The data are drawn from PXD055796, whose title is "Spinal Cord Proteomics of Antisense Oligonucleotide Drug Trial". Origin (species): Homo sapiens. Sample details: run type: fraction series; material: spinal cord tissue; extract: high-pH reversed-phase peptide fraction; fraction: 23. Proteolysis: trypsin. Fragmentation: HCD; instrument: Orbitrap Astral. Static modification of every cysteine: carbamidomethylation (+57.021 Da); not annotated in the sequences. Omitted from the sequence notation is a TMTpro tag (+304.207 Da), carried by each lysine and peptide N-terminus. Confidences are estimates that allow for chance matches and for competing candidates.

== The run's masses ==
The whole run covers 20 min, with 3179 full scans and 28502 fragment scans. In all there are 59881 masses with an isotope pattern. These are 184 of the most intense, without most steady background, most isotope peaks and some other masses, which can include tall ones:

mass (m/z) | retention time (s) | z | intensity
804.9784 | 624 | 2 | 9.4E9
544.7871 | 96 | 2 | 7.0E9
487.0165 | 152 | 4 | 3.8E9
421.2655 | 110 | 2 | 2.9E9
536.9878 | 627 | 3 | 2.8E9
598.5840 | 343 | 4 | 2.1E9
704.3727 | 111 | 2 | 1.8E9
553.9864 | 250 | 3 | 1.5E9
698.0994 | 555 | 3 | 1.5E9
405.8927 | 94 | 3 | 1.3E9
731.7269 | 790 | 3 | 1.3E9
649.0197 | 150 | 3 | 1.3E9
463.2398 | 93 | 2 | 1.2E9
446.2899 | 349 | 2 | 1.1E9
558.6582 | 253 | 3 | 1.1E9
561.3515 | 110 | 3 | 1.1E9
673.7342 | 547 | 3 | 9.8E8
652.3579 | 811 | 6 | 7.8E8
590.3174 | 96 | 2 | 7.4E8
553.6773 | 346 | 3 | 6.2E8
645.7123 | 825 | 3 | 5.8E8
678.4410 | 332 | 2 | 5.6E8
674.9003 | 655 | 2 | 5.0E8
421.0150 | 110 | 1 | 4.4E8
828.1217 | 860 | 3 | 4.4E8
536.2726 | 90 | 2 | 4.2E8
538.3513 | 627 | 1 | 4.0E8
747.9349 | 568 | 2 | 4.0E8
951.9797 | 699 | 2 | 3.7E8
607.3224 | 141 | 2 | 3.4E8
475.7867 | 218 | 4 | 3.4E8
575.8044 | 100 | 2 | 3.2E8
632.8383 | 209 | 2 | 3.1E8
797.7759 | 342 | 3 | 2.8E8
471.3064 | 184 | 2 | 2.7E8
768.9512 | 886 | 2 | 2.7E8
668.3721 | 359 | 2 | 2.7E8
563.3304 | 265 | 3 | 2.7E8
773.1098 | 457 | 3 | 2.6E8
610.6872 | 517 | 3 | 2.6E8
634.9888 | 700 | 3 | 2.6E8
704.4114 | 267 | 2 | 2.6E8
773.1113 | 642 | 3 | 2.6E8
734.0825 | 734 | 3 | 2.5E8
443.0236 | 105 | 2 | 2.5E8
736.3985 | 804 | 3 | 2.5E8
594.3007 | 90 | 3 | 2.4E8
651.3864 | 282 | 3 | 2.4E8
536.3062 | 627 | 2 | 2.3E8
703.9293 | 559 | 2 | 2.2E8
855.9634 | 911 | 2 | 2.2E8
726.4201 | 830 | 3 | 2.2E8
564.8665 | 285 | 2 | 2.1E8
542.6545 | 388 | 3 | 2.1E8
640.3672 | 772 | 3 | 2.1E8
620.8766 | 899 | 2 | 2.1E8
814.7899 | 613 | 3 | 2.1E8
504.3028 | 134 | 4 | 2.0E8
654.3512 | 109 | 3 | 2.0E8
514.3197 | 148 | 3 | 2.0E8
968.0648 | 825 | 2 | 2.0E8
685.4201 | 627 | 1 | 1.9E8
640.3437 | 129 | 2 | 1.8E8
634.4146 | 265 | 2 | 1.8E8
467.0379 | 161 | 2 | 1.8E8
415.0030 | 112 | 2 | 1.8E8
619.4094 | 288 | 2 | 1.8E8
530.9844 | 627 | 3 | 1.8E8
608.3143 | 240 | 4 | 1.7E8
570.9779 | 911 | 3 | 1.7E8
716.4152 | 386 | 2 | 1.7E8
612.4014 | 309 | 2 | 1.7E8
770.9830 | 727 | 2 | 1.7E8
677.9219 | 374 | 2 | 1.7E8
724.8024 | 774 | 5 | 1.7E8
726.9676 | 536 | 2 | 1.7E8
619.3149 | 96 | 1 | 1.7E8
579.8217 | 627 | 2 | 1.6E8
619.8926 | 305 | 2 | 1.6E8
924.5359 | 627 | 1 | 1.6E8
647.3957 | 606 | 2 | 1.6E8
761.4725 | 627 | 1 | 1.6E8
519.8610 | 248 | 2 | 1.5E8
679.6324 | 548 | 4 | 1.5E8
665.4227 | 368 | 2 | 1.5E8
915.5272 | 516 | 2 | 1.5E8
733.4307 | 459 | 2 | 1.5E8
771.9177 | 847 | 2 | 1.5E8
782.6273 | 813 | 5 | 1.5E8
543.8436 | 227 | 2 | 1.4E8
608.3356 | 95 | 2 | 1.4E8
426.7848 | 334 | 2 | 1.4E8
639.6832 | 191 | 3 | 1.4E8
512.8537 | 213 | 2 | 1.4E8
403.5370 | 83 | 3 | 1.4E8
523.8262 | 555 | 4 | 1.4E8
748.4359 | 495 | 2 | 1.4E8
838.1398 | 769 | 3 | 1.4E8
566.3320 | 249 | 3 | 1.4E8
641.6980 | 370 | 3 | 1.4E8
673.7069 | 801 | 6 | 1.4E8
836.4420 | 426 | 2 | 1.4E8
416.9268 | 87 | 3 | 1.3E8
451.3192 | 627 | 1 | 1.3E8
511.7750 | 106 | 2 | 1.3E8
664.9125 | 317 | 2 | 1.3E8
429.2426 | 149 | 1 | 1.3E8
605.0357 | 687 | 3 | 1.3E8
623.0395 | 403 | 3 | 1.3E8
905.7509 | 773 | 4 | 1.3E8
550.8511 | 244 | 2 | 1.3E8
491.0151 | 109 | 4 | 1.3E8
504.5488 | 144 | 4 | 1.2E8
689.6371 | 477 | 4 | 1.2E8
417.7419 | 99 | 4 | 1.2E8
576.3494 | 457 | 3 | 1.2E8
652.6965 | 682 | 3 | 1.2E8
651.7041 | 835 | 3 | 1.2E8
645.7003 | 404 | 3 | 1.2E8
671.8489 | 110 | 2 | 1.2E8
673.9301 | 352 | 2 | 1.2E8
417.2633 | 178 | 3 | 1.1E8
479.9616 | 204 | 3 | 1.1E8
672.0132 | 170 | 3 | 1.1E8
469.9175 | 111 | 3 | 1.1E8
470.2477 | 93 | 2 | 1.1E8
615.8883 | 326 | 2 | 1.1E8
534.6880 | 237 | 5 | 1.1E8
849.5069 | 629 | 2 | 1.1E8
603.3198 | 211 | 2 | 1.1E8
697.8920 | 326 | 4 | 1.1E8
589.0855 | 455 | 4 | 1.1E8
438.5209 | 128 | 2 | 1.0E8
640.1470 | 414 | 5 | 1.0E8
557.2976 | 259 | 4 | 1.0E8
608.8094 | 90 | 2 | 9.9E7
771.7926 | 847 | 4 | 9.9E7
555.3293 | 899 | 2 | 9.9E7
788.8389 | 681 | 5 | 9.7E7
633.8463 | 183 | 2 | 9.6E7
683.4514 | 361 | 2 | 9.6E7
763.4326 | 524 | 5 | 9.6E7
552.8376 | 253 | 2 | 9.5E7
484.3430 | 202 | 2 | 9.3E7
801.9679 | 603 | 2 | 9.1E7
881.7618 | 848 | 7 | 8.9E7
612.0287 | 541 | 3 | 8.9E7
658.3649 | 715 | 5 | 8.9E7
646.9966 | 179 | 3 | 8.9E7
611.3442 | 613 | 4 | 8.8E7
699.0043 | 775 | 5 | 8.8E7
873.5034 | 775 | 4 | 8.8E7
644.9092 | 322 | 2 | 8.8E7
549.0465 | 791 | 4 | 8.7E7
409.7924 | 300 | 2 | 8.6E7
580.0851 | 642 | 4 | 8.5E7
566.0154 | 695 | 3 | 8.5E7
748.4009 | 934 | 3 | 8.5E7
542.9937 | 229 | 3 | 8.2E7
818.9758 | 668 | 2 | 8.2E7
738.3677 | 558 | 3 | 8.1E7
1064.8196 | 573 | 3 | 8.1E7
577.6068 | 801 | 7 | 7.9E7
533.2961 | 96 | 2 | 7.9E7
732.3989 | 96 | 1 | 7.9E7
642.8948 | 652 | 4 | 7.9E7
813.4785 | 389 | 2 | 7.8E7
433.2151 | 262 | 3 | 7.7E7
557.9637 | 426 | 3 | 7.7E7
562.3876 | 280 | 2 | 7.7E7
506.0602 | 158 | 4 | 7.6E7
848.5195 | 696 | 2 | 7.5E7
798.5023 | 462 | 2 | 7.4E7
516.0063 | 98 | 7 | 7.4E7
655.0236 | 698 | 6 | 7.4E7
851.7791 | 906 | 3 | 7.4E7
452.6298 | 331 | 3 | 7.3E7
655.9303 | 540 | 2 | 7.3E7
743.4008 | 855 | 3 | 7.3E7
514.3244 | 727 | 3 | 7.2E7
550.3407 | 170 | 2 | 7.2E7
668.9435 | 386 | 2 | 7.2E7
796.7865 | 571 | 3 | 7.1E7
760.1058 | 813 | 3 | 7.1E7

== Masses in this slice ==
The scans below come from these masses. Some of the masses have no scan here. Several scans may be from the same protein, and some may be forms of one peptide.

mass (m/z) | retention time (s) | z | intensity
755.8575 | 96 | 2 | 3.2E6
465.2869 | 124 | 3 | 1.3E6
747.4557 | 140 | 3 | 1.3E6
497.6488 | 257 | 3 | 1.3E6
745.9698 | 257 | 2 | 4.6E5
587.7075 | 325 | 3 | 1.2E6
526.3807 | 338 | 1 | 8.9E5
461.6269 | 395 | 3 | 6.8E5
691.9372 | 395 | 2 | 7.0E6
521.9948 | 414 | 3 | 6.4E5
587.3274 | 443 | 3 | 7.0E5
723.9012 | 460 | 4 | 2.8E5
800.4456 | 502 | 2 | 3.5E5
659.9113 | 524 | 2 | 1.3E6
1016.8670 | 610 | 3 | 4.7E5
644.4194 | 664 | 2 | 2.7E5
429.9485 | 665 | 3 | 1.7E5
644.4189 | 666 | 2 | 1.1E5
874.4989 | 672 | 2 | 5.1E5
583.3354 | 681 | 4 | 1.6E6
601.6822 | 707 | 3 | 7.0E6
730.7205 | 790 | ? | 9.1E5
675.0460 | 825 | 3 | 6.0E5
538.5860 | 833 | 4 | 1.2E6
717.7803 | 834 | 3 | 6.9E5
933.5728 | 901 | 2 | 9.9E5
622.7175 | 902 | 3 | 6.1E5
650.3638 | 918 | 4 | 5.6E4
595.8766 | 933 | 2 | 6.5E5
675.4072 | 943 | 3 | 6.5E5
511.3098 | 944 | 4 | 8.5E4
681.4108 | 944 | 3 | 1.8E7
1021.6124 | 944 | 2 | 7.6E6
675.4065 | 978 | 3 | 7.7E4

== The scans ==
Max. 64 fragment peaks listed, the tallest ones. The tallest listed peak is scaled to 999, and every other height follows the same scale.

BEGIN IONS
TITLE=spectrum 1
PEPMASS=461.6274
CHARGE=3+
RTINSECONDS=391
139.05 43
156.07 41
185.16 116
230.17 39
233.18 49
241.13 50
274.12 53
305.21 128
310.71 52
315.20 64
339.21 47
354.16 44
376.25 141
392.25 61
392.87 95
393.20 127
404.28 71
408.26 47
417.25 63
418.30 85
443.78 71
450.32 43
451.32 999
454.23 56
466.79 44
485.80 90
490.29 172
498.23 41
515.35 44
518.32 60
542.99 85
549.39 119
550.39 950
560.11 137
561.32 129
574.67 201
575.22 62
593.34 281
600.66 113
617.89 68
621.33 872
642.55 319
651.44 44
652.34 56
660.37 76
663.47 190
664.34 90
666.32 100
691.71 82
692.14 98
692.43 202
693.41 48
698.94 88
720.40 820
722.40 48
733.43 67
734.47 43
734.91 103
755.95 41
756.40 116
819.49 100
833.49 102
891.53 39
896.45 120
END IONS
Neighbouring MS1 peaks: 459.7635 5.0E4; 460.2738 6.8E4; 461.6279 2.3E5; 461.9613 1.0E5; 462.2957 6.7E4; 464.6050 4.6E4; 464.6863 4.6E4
Best hit: AGGMVLVK
Probability correct: 99%
Source protein: SRC kinase signaling inhibitor 1 (SRCIN1, Q9C0H9)
Explained peaks: 451.32 y1, 550.39 y2, 663.47 y3, 376.25 b1, 490.29 b3, 621.33 b4, 720.40 b5, 833.49 b6, 593.34 a4, 305.21 intact tag

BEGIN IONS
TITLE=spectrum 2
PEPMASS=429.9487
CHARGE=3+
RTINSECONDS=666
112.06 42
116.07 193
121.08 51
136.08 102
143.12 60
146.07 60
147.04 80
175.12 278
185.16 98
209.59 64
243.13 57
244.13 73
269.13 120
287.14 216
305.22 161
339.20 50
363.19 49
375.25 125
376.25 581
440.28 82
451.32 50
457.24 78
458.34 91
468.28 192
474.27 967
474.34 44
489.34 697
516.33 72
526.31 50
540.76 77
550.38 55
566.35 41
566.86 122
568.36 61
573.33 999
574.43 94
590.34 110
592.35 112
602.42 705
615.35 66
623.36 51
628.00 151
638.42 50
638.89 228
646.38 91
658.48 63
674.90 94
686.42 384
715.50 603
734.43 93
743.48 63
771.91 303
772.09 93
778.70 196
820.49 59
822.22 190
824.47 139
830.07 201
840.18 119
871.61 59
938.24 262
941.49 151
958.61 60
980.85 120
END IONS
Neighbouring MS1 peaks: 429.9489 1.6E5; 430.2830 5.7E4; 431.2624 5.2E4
Best hit: ALILVGLER
Probability correct: 99%
Source protein: Collagen alpha-3(VI) chain (COL6A3, P12111)
Explained peaks: 175.12 y1, 474.27 y4, 573.33 y5, 686.42 y6, 376.25 b1, 489.34 b2, 602.42 b3, 715.50 b4, 287.14 y2-NH3, 457.24 y4-NH3, 574.43 a3, 243.13 int(LE)

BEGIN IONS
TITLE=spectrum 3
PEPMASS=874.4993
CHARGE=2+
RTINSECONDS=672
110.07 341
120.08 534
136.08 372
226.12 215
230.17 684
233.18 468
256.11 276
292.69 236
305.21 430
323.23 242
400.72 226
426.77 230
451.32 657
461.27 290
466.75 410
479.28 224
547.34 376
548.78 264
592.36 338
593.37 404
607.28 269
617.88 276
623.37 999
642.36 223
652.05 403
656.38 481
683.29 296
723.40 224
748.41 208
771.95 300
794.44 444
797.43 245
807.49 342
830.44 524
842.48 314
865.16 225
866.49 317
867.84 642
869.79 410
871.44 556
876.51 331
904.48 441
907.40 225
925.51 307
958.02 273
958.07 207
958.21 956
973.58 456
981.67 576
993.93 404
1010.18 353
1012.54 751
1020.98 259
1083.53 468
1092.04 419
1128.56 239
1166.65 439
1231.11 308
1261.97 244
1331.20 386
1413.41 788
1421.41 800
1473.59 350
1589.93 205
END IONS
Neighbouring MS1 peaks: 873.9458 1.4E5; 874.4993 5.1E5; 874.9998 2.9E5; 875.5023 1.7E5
Best hit: SSIMAFAIGN(+0.98)K
Probability correct: 98%
Source protein: Collagen alpha-3(VI) chain (COL6A3, P12111)
Explained peaks: 451.32 y1, 623.37 y3, 807.49 y5, 479.28 b2, 592.36 b3, 723.40 b4, 794.44 b5, 1012.54 b7, 461.27 b2-H2O, 120.08 F immonium, 305.21 intact tag

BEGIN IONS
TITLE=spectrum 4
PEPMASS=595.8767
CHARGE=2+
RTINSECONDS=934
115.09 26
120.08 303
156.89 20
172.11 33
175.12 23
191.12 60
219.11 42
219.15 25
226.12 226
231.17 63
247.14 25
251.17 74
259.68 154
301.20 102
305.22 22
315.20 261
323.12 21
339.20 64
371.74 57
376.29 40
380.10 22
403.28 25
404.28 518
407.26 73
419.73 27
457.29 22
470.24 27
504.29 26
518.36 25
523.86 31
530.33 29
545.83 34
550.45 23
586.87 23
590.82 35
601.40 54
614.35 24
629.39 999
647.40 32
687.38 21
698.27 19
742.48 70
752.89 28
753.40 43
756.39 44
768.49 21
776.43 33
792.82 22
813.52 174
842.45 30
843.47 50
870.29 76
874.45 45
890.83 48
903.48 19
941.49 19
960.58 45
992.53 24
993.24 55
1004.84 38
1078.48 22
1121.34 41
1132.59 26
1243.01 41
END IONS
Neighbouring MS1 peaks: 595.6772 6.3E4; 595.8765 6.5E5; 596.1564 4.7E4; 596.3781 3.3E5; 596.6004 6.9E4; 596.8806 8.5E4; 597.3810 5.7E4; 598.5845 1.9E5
Best hit: VPQIAFVI
Probability correct: 95%
Source protein: Collagen alpha-3(VI) chain (COL6A3, P12111)
Explained peaks: 231.17 y2, 404.28 b1, 629.39 b3, 742.48 b4, 813.52 b5, 960.58 b6, 376.29 a1, 601.40 a3, 586.87 p-H2O++, 191.12 int(AF-CO), 219.11 int(AF), 219.15 int(FV-CO), 226.12 int(PQ), 247.14 int(FV), 339.20 int(PQI), 120.08 F immonium

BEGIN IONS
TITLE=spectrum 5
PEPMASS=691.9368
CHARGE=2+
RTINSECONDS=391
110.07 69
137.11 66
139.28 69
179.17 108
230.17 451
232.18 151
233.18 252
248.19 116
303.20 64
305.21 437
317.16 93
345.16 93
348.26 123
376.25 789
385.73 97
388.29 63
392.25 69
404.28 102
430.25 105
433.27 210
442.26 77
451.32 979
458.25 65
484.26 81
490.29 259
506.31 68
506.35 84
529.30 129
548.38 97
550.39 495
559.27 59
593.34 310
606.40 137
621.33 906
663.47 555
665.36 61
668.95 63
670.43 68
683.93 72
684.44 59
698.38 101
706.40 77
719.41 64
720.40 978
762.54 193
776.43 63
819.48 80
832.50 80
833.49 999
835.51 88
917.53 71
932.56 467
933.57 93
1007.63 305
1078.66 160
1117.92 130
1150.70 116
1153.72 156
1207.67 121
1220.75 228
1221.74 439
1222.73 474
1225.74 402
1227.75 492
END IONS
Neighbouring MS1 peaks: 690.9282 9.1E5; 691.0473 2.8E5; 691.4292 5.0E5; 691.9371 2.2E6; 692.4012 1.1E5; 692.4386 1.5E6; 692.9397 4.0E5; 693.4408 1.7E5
The same neutral mass as scan 1, in a different charge state and at about the same time. Recurring here: that scan's b1, b3, b4, b5, b6, y1, y2 and y3.
Best hit: AGGMVLVK
Probability correct: 99%
Source protein: SRC kinase signaling inhibitor 1 (SRCIN1, Q9C0H9)
Explained peaks: 451.32 y1, 550.39 y2, 663.47 y3, 762.54 y4, 1007.63 y7, 376.25 b1, 490.29 b3, 621.33 b4, 720.40 b5, 833.49 b6, 932.56 b7, 933.57 y6-NH3, 348.26 a1, 593.34 a4, 345.16 int(GGMV), 305.21 intact tag

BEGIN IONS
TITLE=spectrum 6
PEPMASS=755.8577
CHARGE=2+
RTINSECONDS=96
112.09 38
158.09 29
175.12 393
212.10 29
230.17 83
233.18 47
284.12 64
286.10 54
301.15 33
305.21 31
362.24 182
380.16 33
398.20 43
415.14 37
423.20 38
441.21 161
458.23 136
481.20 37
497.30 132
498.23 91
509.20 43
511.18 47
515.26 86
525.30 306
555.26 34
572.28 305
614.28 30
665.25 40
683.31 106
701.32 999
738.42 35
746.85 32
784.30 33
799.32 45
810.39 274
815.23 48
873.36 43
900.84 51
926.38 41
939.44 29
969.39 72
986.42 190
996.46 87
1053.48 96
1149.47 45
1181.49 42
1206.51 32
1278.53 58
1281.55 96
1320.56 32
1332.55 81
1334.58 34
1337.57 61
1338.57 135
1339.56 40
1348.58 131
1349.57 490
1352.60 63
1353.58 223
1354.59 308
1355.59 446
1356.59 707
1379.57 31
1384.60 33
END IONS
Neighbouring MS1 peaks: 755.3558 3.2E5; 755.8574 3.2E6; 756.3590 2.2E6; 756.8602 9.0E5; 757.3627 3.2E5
Best hit: GYP(+15.99)GDEGGPGER
Probability correct: 90%
Source protein: Collagen alpha-3(VI) chain (COL6A3, P12111)
Explained peaks: 175.12 y1, 458.23 y4, 515.26 y5, 572.28 y6, 701.32 y7, 873.36 y9, 986.42 y10, 1149.47 y11, 362.24 b1, 525.30 b2, 810.39 b5, 939.44 b6, 996.46 b7, 1053.48 b8, 158.09 y1-NH3, 441.21 y4-NH3, 498.23 y5-NH3, 683.31 y7-H2O, 799.32 y8-NH3, 969.39 y10-NH3, 497.30 a2, 746.85 p-H2O++, 212.10 int(GGP), 284.12 int(PGE), 286.10 int(P(+15.99)GD), 415.14 int(P(+15.99)GDE), 112.09 R-NH3 immonium, 305.21 intact tag

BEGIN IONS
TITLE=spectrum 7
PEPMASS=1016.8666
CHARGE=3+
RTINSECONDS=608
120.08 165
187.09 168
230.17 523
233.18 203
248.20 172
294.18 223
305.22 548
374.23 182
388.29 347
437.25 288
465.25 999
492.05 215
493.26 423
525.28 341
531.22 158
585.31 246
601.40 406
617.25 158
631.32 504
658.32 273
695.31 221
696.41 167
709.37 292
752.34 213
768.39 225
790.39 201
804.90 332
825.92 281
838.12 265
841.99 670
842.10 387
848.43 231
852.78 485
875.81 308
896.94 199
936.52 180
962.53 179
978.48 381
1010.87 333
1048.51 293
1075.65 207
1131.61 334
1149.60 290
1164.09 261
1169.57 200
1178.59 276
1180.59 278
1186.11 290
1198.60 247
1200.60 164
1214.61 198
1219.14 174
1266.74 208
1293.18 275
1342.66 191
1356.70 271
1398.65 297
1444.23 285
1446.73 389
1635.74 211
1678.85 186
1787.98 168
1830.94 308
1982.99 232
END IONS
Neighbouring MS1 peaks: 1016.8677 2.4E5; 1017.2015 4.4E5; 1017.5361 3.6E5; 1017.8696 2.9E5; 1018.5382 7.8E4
Best hit: CPFPSRPDNGFVNYPAKPTLY
Probability correct: 85%
Source protein: Beta-2-glycoprotein 1 (APOH, P02749)
Explained peaks: 493.26 y4, 1787.98 y13, 465.25 b1, 709.37 b3, 525.28 b6++, 631.32 b8++, 790.39 b11++, 1678.85 b12, 896.94 b13++, 978.48 b14++, 1075.65 y7-H2O, 1982.99 y15-NH3, 437.25 a1, 1010.87 p-H2O+++, 585.31 int(PFPSR), 601.40 int(PAK), 120.08 F immonium, 305.22 intact tag

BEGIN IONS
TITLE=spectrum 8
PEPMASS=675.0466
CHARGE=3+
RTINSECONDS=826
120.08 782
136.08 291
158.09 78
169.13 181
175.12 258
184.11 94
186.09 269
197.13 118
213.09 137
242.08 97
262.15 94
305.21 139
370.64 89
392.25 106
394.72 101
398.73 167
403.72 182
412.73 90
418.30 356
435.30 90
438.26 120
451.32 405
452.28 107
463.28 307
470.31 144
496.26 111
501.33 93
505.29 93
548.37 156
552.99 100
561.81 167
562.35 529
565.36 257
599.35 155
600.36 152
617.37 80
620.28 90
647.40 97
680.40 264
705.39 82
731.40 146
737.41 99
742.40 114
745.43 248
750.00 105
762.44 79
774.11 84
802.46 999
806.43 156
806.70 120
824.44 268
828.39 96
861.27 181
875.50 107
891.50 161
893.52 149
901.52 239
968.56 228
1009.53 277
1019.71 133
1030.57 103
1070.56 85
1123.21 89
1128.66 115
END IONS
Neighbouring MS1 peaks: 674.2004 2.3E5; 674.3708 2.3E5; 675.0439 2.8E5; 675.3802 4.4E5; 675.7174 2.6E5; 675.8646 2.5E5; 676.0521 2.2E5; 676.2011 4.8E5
Best hit: LFDGSANLVGQFPVVR
Probability correct: 99%
Source protein: Collagen alpha-3(VI) chain (COL6A3, P12111)
Explained peaks: 175.12 y1, 470.31 y4, 617.37 y5, 745.43 y6, 802.46 y7, 901.52 y8, 1128.66 y10, 418.30 b1, 565.36 b2, 680.40 b3, 737.41 b4, 824.44 b5, 1009.53 b7, 158.09 y1-NH3, 806.43 b5-H2O, 120.08 F immonium, 305.21 intact tag

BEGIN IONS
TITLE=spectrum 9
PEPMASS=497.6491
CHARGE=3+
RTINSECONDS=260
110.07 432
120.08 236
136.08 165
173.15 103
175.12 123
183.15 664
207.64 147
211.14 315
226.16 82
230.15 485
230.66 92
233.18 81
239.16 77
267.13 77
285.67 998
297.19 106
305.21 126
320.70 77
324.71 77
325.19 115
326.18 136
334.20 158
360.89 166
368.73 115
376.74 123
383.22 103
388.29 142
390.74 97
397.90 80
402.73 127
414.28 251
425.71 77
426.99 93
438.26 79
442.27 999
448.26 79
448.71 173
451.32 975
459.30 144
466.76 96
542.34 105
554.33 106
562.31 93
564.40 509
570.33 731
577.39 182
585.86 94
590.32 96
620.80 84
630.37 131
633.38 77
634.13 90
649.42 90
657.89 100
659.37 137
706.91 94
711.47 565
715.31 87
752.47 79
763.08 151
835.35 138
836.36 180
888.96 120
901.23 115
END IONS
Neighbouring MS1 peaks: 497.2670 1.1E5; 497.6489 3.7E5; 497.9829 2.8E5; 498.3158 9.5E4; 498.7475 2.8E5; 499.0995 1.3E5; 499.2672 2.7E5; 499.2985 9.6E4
Best hit: HQPIFIK
Probability correct: 98%
Source protein: Threonine--tRNA ligase 2, cytoplasmic (TARS3, A2RTX5)
Explained peaks: 451.32 y1, 226.16 y1++, 564.40 y2, 711.47 y3, 442.27 b1, 570.33 b2, 285.67 b2++, 334.20 b3++, 390.74 b4++, 325.19 b3-H2O++, 414.28 a1, 542.34 a2, 183.15 int(PI-CO), 211.14 int(PI), 110.07 H immonium, 120.08 F immonium, 305.21 intact tag

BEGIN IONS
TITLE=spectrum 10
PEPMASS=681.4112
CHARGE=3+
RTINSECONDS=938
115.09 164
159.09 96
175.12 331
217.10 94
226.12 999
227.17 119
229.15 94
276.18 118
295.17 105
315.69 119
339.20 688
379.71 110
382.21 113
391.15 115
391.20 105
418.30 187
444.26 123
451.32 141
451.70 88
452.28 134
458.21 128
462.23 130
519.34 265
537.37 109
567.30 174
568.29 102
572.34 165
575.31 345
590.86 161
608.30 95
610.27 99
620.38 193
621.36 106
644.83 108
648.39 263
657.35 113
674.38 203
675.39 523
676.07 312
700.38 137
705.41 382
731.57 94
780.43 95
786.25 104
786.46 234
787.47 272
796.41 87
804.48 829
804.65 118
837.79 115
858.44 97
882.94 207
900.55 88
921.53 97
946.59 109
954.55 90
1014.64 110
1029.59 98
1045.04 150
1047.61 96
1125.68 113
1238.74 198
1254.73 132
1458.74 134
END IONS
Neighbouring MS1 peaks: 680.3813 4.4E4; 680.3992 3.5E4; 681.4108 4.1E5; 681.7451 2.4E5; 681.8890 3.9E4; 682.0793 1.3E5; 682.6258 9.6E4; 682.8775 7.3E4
Best hit: ITEGVPQLLIVLTADR
Probability correct: 99%
Source protein: Collagen alpha-3(VI) chain (COL6A3, P12111)
Explained peaks: 175.12 y1, 462.23 y4, 575.31 y5, 674.38 y6, 787.47 y7, 900.55 y8, 1238.74 y11, 418.30 b1, 519.34 b2, 648.39 b3, 705.41 b4, 804.48 b5, 1029.59 b7, 657.35 y6-NH3, 786.46 b5-H2O, 339.20 int(PQL), 382.21 int(GVPQ)

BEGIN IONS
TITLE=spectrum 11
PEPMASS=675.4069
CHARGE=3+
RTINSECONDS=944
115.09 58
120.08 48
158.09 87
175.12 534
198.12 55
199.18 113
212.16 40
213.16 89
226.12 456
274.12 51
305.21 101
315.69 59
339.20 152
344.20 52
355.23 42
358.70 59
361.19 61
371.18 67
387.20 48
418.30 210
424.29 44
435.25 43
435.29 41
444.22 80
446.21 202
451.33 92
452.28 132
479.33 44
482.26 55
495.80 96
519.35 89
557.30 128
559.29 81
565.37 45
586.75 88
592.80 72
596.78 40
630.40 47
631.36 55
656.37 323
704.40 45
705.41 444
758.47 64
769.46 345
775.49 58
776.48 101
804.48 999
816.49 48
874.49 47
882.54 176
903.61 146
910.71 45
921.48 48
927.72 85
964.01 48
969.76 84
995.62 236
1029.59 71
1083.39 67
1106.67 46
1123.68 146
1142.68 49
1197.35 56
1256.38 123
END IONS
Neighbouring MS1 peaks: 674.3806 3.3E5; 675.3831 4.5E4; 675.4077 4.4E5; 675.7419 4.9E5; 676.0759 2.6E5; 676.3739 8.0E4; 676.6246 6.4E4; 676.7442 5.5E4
Compared with scan 10, the neutral mass is about 18.01 Da lighter. The peaks in common include that scan's b1, b2, b4, b5, b7 and y1. Shifted by that mass: scan 10's y4 to 444.22, y5 to 557.30, y6 to 656.37, y7 to 769.46, y8 to 882.54.
Best hit: ITEGVPQLLIVLT(-18.01)ADR
Probability correct: 55%
Alternatives: ITEGVPQLLIVLTAD(-18.01)R (prob. 35%)
These differ only in where the modification sits.
Source protein: Collagen alpha-3(VI) chain (COL6A3, P12111)
Explained peaks, taking the likeliest candidate: 175.12 y1, 444.22 y4, 557.30 y5, 656.37 y6, 769.46 y7, 882.54 y8, 995.62 y9, 1123.68 y10, 418.30 b1, 519.35 b2, 705.41 b4, 804.48 b5, 1029.59 b7, 1142.68 b8, 158.09 y1-NH3, 1106.67 y10-NH3, 776.48 a5, 198.12 int(PQ-CO), 213.16 int(IV), 226.12 int(PQ), 339.20 int(PQL), 355.23 int(QLL), 452.28 int(PQLL), 305.21 intact tag

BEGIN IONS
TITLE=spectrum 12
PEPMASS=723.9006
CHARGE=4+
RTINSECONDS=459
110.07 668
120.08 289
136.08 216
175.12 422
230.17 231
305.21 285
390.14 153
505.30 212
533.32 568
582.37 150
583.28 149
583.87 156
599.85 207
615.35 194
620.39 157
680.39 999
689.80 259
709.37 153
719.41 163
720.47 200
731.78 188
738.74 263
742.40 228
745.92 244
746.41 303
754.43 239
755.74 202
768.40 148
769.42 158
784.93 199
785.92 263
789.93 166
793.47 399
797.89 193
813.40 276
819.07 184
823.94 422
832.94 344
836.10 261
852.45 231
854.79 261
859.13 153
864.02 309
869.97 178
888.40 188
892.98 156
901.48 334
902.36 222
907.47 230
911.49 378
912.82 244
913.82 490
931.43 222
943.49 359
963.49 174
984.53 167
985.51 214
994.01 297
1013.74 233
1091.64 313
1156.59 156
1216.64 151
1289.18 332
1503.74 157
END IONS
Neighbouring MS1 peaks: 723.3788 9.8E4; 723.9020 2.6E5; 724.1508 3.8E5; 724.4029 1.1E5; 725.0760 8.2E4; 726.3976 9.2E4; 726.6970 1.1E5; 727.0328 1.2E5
Best hit: VEFLLNAHSSKDEVQNAVQR
Probability correct: 99%
Source protein: Collagen alpha-3(VI) chain (COL6A3, P12111)
Explained peaks: 175.12 y1, 943.49 y8, 745.92 y10++, 832.94 y12++, 901.48 y13++, 994.01 y15++, 533.32 b2, 680.39 b3, 793.47 b4, 1091.64 b7, 769.42 b15+++, 823.94 y12-H2O++, 985.51 y15-NH3++, 110.07 H immonium, 120.08 F immonium, 305.21 intact tag, 746.41 y10++ M+1

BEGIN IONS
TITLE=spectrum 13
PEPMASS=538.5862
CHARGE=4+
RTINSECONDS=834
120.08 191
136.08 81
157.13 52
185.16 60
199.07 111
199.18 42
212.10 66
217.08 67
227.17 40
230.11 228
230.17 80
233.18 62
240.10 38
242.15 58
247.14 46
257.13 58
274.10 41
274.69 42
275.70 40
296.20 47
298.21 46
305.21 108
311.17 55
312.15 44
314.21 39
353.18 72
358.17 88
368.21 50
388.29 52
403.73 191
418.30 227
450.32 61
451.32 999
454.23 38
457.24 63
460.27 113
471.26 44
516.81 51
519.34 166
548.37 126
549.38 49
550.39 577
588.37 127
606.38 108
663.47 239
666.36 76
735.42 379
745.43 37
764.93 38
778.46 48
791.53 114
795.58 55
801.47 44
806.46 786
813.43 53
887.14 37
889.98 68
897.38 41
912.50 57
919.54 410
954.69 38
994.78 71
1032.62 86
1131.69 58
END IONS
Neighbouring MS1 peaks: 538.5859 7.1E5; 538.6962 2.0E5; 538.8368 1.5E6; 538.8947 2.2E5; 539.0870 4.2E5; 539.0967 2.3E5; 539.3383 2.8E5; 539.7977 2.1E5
Best hit: ITSEALLVTQQLVK
Probability correct: 99%
Source protein: Cullin-associated NEDD8-dissociated protein 1 (CAND1, Q86VP6)
Explained peaks: 451.32 y1, 550.39 y2, 275.70 y2++, 663.47 y3, 791.53 y4, 418.30 b1, 519.34 b2, 606.38 b3, 735.42 b4, 806.46 b5, 919.54 b6, 1032.62 b7, 1131.69 b8, 588.37 b3-H2O, 778.46 a5, 199.07 int(SE-H2O), 199.18 int(LL-CO), 212.10 int(TQ-H2O), 217.08 int(SE), 227.17 int(LL), 230.11 int(TQ), 242.15 int(QL), 257.13 int(QQ), 296.20 int(LVT-H2O), 298.21 int(ALL), 314.21 int(LVT), 358.17 int(TQQ), 457.24 int(VTQQ), 471.26 int(TQQL), 305.21 intact tag

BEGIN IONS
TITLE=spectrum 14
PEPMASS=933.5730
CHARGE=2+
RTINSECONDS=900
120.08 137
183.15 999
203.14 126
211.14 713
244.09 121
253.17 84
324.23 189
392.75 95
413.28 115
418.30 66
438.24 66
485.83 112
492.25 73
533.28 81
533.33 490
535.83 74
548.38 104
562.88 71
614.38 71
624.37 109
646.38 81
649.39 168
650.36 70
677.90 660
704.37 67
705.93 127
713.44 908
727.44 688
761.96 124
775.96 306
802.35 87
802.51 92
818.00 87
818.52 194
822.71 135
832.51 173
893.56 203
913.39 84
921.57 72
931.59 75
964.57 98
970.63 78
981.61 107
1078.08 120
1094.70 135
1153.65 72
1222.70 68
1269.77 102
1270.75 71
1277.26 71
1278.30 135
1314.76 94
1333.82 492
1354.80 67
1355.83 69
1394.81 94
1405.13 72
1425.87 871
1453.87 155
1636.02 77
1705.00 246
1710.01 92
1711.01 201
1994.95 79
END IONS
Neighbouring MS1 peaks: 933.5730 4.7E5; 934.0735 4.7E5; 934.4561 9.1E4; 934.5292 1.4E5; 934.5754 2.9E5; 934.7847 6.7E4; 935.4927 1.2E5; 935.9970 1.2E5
Best hit: IDLRPVLGEGVPILA
Probability correct: 99%
Source protein: Cullin-associated NEDD8-dissociated protein 1 (CAND1, Q86VP6)
Explained peaks: 203.14 y2, 413.28 y4, 1333.82 y13, 418.30 b1, 533.33 b2, 802.51 b4, 649.39 b9++, 1354.80 b10, 677.90 b10++, 1453.87 b11, 727.44 b11++, 775.96 b12++, 832.51 b13++, 981.61 b6-NH3, 1094.70 b7-NH3, 1425.87 a11, 244.09 int(GEG), 324.23 int(PIL)

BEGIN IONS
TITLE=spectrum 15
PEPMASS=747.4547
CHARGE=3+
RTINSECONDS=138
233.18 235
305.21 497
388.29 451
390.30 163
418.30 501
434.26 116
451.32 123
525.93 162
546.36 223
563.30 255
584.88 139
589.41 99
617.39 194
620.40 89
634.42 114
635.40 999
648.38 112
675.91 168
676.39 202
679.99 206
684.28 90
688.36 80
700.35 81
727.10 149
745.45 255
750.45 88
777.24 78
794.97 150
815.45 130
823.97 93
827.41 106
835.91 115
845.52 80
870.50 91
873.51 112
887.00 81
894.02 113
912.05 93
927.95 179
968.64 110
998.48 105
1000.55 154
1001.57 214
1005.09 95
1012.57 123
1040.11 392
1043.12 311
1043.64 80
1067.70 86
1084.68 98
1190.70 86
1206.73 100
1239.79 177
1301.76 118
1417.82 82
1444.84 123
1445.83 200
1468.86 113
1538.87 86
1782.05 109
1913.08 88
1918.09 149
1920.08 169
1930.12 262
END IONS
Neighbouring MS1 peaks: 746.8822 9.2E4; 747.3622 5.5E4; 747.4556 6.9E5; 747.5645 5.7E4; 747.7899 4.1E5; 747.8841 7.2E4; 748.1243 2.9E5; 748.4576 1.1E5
Best hit: IQAQQQATKPSK
Probability correct: 99%
Source protein: SRC kinase signaling inhibitor 1 (SRCIN1, Q9C0H9)
Explained peaks: 451.32 y1, 635.40 y3, 1067.70 y4, 584.88 y5++, 1239.79 y6, 620.40 y6++, 418.30 b1, 546.36 b2, 617.39 b3, 745.45 b4, 873.51 b5, 1001.57 b6, 675.91 y7-NH3++, 794.97 b9-NH3++, 887.00 b11-NH3++, 390.30 a1, 845.52 a5, 305.21 intact tag

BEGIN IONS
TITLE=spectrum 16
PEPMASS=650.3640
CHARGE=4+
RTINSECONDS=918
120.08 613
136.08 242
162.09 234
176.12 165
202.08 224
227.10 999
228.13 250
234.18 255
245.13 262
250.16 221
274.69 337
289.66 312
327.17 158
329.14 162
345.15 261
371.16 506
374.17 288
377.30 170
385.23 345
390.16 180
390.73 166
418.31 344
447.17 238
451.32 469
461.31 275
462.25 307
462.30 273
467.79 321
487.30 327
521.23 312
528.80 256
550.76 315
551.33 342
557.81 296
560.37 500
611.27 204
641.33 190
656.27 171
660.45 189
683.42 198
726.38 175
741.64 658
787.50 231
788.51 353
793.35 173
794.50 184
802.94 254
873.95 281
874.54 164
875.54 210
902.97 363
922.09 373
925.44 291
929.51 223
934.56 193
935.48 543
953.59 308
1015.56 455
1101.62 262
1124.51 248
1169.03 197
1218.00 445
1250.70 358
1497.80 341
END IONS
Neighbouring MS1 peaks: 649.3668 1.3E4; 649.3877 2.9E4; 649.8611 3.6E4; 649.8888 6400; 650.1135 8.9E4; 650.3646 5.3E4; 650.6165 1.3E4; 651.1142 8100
Best hit: VGVVQFSNDVFPEFYLK with an M+2 precursor
Probability correct: 75%
Source protein: Collagen alpha-3(VI) chain (COL6A3, P12111), if the peptide is right
Explained peaks: 451.32 y1, 874.54 y4, 461.31 b2, 560.37 b3, 787.50 b5, 934.56 b6, 120.08 F immonium, 136.08 Y immonium, 875.54 y4 M+1

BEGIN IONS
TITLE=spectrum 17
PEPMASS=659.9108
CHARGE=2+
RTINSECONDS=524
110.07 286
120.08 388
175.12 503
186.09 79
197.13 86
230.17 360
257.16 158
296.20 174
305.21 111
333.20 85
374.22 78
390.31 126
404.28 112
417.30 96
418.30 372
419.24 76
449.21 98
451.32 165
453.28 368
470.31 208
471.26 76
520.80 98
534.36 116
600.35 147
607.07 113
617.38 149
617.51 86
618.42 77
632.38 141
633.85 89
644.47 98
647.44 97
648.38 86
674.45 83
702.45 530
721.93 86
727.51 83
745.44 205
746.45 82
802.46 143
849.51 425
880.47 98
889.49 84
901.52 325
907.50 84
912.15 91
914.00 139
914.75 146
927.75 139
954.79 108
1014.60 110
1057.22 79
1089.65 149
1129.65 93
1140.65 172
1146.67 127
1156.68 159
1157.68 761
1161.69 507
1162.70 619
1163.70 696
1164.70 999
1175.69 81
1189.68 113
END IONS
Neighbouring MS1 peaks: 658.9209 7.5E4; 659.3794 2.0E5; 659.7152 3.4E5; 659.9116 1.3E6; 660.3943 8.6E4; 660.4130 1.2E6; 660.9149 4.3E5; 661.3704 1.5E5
Compared with scan 8, the neutral mass is about 704.31 Da lighter. Shared peaks include scan 8's b1, y1, y4, y5, y6, y7 and y8.
Best hit: LVGQFPVVR
Probability correct: 99%
Source protein: Collagen alpha-3(VI) chain (COL6A3, P12111)
Explained peaks: 175.12 y1, 470.31 y4, 617.38 y5, 745.44 y6, 802.46 y7, 901.52 y8, 418.30 b1, 702.45 b4, 849.51 b5, 257.16 y2-NH3, 453.28 y4-NH3, 600.35 y5-NH3, 390.31 a1, 674.45 a4, 296.20 int(PVV), 120.08 F immonium, 305.21 intact tag

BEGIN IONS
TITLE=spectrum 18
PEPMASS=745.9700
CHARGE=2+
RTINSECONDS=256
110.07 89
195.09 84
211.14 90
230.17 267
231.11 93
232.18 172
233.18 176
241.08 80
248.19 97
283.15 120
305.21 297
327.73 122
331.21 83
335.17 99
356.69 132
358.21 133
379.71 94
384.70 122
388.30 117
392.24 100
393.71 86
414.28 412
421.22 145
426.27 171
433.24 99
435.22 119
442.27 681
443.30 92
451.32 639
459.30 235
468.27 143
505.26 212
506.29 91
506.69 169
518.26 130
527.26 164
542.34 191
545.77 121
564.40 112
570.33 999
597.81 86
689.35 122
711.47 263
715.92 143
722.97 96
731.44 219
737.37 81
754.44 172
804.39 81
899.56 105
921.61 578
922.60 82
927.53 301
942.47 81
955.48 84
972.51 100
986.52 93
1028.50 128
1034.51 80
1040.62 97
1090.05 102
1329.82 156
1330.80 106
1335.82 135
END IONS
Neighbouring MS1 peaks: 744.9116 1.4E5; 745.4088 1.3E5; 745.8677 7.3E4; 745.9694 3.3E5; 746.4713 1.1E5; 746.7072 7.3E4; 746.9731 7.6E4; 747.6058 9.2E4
Same neutral mass as scan 9, in a different charge state and at about the same time. Shared peaks include that scan's b1, b2, y1, y2 and y3.
Best hit: HQPIFIK
Probability correct: 95%
Source protein: Threonine--tRNA ligase 2, cytoplasmic (TARS3, A2RTX5)
Explained peaks: 451.32 y1, 564.40 y2, 711.47 y3, 921.61 y5, 442.27 b1, 570.33 b2, 927.53 b5, 1040.62 b6, 414.28 a1, 542.34 a2, 358.21 int(PIF), 110.07 H immonium, 305.21 intact tag

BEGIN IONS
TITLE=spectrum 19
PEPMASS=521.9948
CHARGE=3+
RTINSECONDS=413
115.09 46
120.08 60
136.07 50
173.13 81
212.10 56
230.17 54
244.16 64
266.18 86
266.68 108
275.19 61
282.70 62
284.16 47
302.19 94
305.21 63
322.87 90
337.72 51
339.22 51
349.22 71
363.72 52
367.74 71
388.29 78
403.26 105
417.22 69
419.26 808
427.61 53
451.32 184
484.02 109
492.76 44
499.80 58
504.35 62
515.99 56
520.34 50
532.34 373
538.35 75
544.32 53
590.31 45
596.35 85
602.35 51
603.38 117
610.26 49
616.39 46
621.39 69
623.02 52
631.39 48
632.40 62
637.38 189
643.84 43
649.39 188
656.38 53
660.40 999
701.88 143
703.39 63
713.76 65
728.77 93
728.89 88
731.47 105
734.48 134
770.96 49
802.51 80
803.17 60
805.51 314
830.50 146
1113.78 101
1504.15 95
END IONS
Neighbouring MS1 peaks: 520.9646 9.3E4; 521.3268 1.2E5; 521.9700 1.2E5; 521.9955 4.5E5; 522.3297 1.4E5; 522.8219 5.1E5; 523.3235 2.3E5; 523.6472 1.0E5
Best hit: NLQVALT(-18.01)SK
Probability correct: 75%
Alternatives: NLQVALTS(-18.01)K (prob. 15%)
These differ only in where the modification sits.
Source protein: Collagen alpha-3(VI) chain (COL6A3, P12111)
Explained peaks, taking the likeliest candidate: 451.32 y1, 538.35 y2, 621.39 y3, 734.48 y4, 367.74 y4++, 805.51 y5, 403.26 y5++, 419.26 b1, 532.34 b2, 660.40 b3, 830.50 b5, 520.34 y2-H2O, 603.38 y3-H2O, 302.19 y3-H2O++, 504.35 a2, 632.40 a3, 802.51 a5, 515.99 p-H2O+++, 284.16 int(LT(-18.01)S), 305.21 intact tag

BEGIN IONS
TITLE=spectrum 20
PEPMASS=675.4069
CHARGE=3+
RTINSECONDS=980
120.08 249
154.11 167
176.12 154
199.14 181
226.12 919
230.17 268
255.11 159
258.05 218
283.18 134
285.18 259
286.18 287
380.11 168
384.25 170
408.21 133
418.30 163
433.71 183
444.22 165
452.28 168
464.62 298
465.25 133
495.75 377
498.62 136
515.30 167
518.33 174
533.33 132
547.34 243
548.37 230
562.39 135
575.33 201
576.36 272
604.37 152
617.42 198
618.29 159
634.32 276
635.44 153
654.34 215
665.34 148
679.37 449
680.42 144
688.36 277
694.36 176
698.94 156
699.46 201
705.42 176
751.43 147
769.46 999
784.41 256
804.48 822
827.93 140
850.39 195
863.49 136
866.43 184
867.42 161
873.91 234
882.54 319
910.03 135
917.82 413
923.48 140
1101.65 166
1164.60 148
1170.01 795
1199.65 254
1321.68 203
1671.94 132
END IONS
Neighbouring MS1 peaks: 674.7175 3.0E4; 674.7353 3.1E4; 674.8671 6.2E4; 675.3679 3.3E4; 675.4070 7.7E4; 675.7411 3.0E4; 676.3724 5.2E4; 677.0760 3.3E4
Best hit: ITEGVPQLLIVLTAD(-18.01)R
Probability correct: 25%
Alternatives: ITEGVPQLLIVLT(-18.01)ADR (prob. 15%)
These differ only in where the modification sits.
Source protein: Collagen alpha-3(VI) chain (COL6A3, P12111), if the peptide is right
Explained peaks, taking the likeliest candidate: 444.22 y4, 769.46 y7, 882.54 y8, 418.30 b1, 705.42 b4, 804.48 b5, 255.11 y2-NH3

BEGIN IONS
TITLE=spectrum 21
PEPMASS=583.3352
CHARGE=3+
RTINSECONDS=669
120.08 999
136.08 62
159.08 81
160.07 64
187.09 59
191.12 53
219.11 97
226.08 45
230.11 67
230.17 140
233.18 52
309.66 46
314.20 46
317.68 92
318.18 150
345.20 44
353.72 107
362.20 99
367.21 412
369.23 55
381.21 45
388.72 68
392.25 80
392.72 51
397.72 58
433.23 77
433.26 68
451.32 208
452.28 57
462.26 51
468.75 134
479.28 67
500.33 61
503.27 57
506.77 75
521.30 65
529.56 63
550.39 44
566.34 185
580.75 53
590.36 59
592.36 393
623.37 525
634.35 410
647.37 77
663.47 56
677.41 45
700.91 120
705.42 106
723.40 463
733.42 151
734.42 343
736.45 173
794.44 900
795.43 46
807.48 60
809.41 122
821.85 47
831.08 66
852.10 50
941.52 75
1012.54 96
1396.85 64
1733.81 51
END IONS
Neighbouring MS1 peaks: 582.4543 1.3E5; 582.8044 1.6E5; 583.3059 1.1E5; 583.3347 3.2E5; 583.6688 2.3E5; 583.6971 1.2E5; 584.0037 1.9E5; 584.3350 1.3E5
The same neutral mass as scan 3, at another charge and at about the same time. Shared peaks include that scan's b2, b3, b4, b5, b7, y1, y3 and y5.
Best hit: SSIMAFAIGN(+0.98)K
Probability correct: 99%
Source protein: Collagen alpha-3(VI) chain (COL6A3, P12111)
Explained peaks: 451.32 y1, 566.34 y2, 623.37 y3, 736.45 y4, 807.48 y5, 392.25 b1, 479.28 b2, 592.36 b3, 723.40 b4, 794.44 b5, 941.52 b6, 1012.54 b7, 191.12 int(AF-CO), 219.11 int(AF), 120.08 F immonium

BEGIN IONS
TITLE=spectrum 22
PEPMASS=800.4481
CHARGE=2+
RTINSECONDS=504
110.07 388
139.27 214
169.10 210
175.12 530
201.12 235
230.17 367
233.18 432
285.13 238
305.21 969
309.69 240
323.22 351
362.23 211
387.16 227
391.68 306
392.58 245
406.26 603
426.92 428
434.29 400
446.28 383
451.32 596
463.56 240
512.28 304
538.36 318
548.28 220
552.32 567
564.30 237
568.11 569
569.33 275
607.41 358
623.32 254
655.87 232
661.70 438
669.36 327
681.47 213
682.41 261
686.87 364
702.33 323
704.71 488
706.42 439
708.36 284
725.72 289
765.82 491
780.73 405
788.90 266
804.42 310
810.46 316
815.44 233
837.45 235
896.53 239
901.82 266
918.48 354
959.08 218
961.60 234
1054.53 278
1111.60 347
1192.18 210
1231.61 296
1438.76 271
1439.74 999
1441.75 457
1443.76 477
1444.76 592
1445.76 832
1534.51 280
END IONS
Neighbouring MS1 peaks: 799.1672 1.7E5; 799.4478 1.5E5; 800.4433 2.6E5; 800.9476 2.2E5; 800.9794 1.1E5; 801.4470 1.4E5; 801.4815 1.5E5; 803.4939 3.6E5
Best hit: TYIQCIAAISR
Probability correct: 60%
Source protein: Cullin-associated NEDD8-dissociated protein 1 (CAND1, Q86VP6), if the peptide is right
Explained peaks: 175.12 y1, 446.28 y4, 918.48 y8, 406.26 b1, 569.33 b2, 682.41 b3, 810.46 b4, 305.21 intact tag

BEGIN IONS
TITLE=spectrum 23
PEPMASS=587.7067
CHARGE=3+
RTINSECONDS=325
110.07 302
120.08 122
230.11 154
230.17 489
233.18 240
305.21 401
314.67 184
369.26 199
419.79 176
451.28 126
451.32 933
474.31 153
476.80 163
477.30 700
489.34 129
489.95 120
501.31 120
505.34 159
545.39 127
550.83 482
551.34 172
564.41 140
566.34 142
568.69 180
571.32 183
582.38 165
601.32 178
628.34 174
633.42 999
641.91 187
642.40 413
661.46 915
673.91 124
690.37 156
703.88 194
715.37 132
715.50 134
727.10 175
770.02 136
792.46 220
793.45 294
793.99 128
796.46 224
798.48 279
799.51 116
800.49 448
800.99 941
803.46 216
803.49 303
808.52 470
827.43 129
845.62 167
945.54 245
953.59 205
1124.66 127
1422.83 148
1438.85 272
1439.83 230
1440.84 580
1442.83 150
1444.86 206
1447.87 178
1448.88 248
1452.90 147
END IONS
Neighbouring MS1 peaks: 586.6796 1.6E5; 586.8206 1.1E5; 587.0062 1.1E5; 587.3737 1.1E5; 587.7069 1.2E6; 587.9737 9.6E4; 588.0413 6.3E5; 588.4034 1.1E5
Best hit: KTDFPIK
Probability correct: 99%
Source protein: Protein numb homolog (NUMB, P49757)
Explained peaks: 451.32 y1, 564.41 y2, 661.46 y3, 808.52 y4, 369.26 b1++, 419.79 b2++, 953.59 b3, 477.30 b3++, 550.83 b4++, 120.08 F immonium, 305.21 intact tag

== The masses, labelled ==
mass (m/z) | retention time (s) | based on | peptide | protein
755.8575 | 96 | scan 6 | GYP(+15.99)GDEGGPGER | COL6A3
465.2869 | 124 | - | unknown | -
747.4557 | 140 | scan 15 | IQAQQQATKPSK | SRCIN1
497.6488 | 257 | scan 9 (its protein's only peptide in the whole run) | HQPIFIK | TARS3 (rests on one peptide)
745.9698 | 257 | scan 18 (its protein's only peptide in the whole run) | HQPIFIK | TARS3 (rests on one peptide)
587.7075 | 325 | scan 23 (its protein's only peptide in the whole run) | KTDFPIK | NUMB (rests on one peptide)
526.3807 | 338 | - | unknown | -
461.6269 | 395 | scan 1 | AGGMVLVK | SRCIN1
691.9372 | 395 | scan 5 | AGGMVLVK | SRCIN1
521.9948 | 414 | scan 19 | NLQVALT(-18.01)SK (site uncertain) | COL6A3
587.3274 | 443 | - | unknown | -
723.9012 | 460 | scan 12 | VEFLLNAHSSKDEVQNAVQR | COL6A3
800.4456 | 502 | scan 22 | TYIQCIAAISR (uncertain) | CAND1, if the peptide is right
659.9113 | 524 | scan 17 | LVGQFPVVR | COL6A3
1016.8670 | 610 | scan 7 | CPFPSRPDNGFVNYPAKPTLY | APOH
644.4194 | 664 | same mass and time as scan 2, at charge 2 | ALILVGLER | COL6A3
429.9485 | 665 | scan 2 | ALILVGLER | COL6A3
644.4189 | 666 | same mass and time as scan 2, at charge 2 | ALILVGLER | COL6A3
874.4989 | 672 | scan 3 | SSIMAFAIGN(+0.98)K | COL6A3
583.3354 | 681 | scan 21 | SSIMAFAIGN(+0.98)K | COL6A3
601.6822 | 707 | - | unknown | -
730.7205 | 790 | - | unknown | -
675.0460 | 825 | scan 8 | LFDGSANLVGQFPVVR | COL6A3
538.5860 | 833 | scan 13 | ITSEALLVTQQLVK | CAND1
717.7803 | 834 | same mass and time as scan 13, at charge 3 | ITSEALLVTQQLVK | CAND1
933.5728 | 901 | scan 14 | IDLRPVLGEGVPILA | CAND1
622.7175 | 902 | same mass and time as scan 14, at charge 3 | IDLRPVLGEGVPILA | CAND1
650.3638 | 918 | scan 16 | VGVVQFSNDVFPEFYLK with an M+2 precursor (uncertain) | COL6A3, if the peptide is right
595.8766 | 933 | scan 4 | VPQIAFVI | COL6A3
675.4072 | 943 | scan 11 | ITEGVPQLLIVLT(-18.01)ADR (site uncertain) | COL6A3
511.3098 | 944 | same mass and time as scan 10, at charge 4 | ITEGVPQLLIVLTADR | COL6A3
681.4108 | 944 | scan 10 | ITEGVPQLLIVLTADR | COL6A3
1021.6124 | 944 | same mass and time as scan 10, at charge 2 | ITEGVPQLLIVLTADR | COL6A3
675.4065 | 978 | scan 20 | ITEGVPQLLIVLTAD(-18.01)R (only a guess) | COL6A3, if the peptide is right

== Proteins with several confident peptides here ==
- Scans 1, 5 and 15: 2 peptides of SRC kinase signaling inhibitor 1 (SRCIN1, Q9C0H9). These scans cover residues 384-391 and 1134-1145 of its 1183 residues.
- Scans 2, 3, 4, 6, 8, 10, 11, 12, 17, 19 and 21: 9 peptides of Collagen alpha-3(VI) chain (COL6A3, P12111). These scans cover residues 575-585, 841-856, 1128-1143, 1282-1301, 1743-1750, 1976-1984, 2062-2073 and 2475-2483 of its 3177 residues. Scans 16 and 20 may belong here too.
- Scans 13 and 14: 2 peptides of Cullin-associated NEDD8-dissociated protein 1 (CAND1, Q86VP6). These scans cover residues 535-548 and 642-656 of its 1230 residues. Scan 22 may belong here too.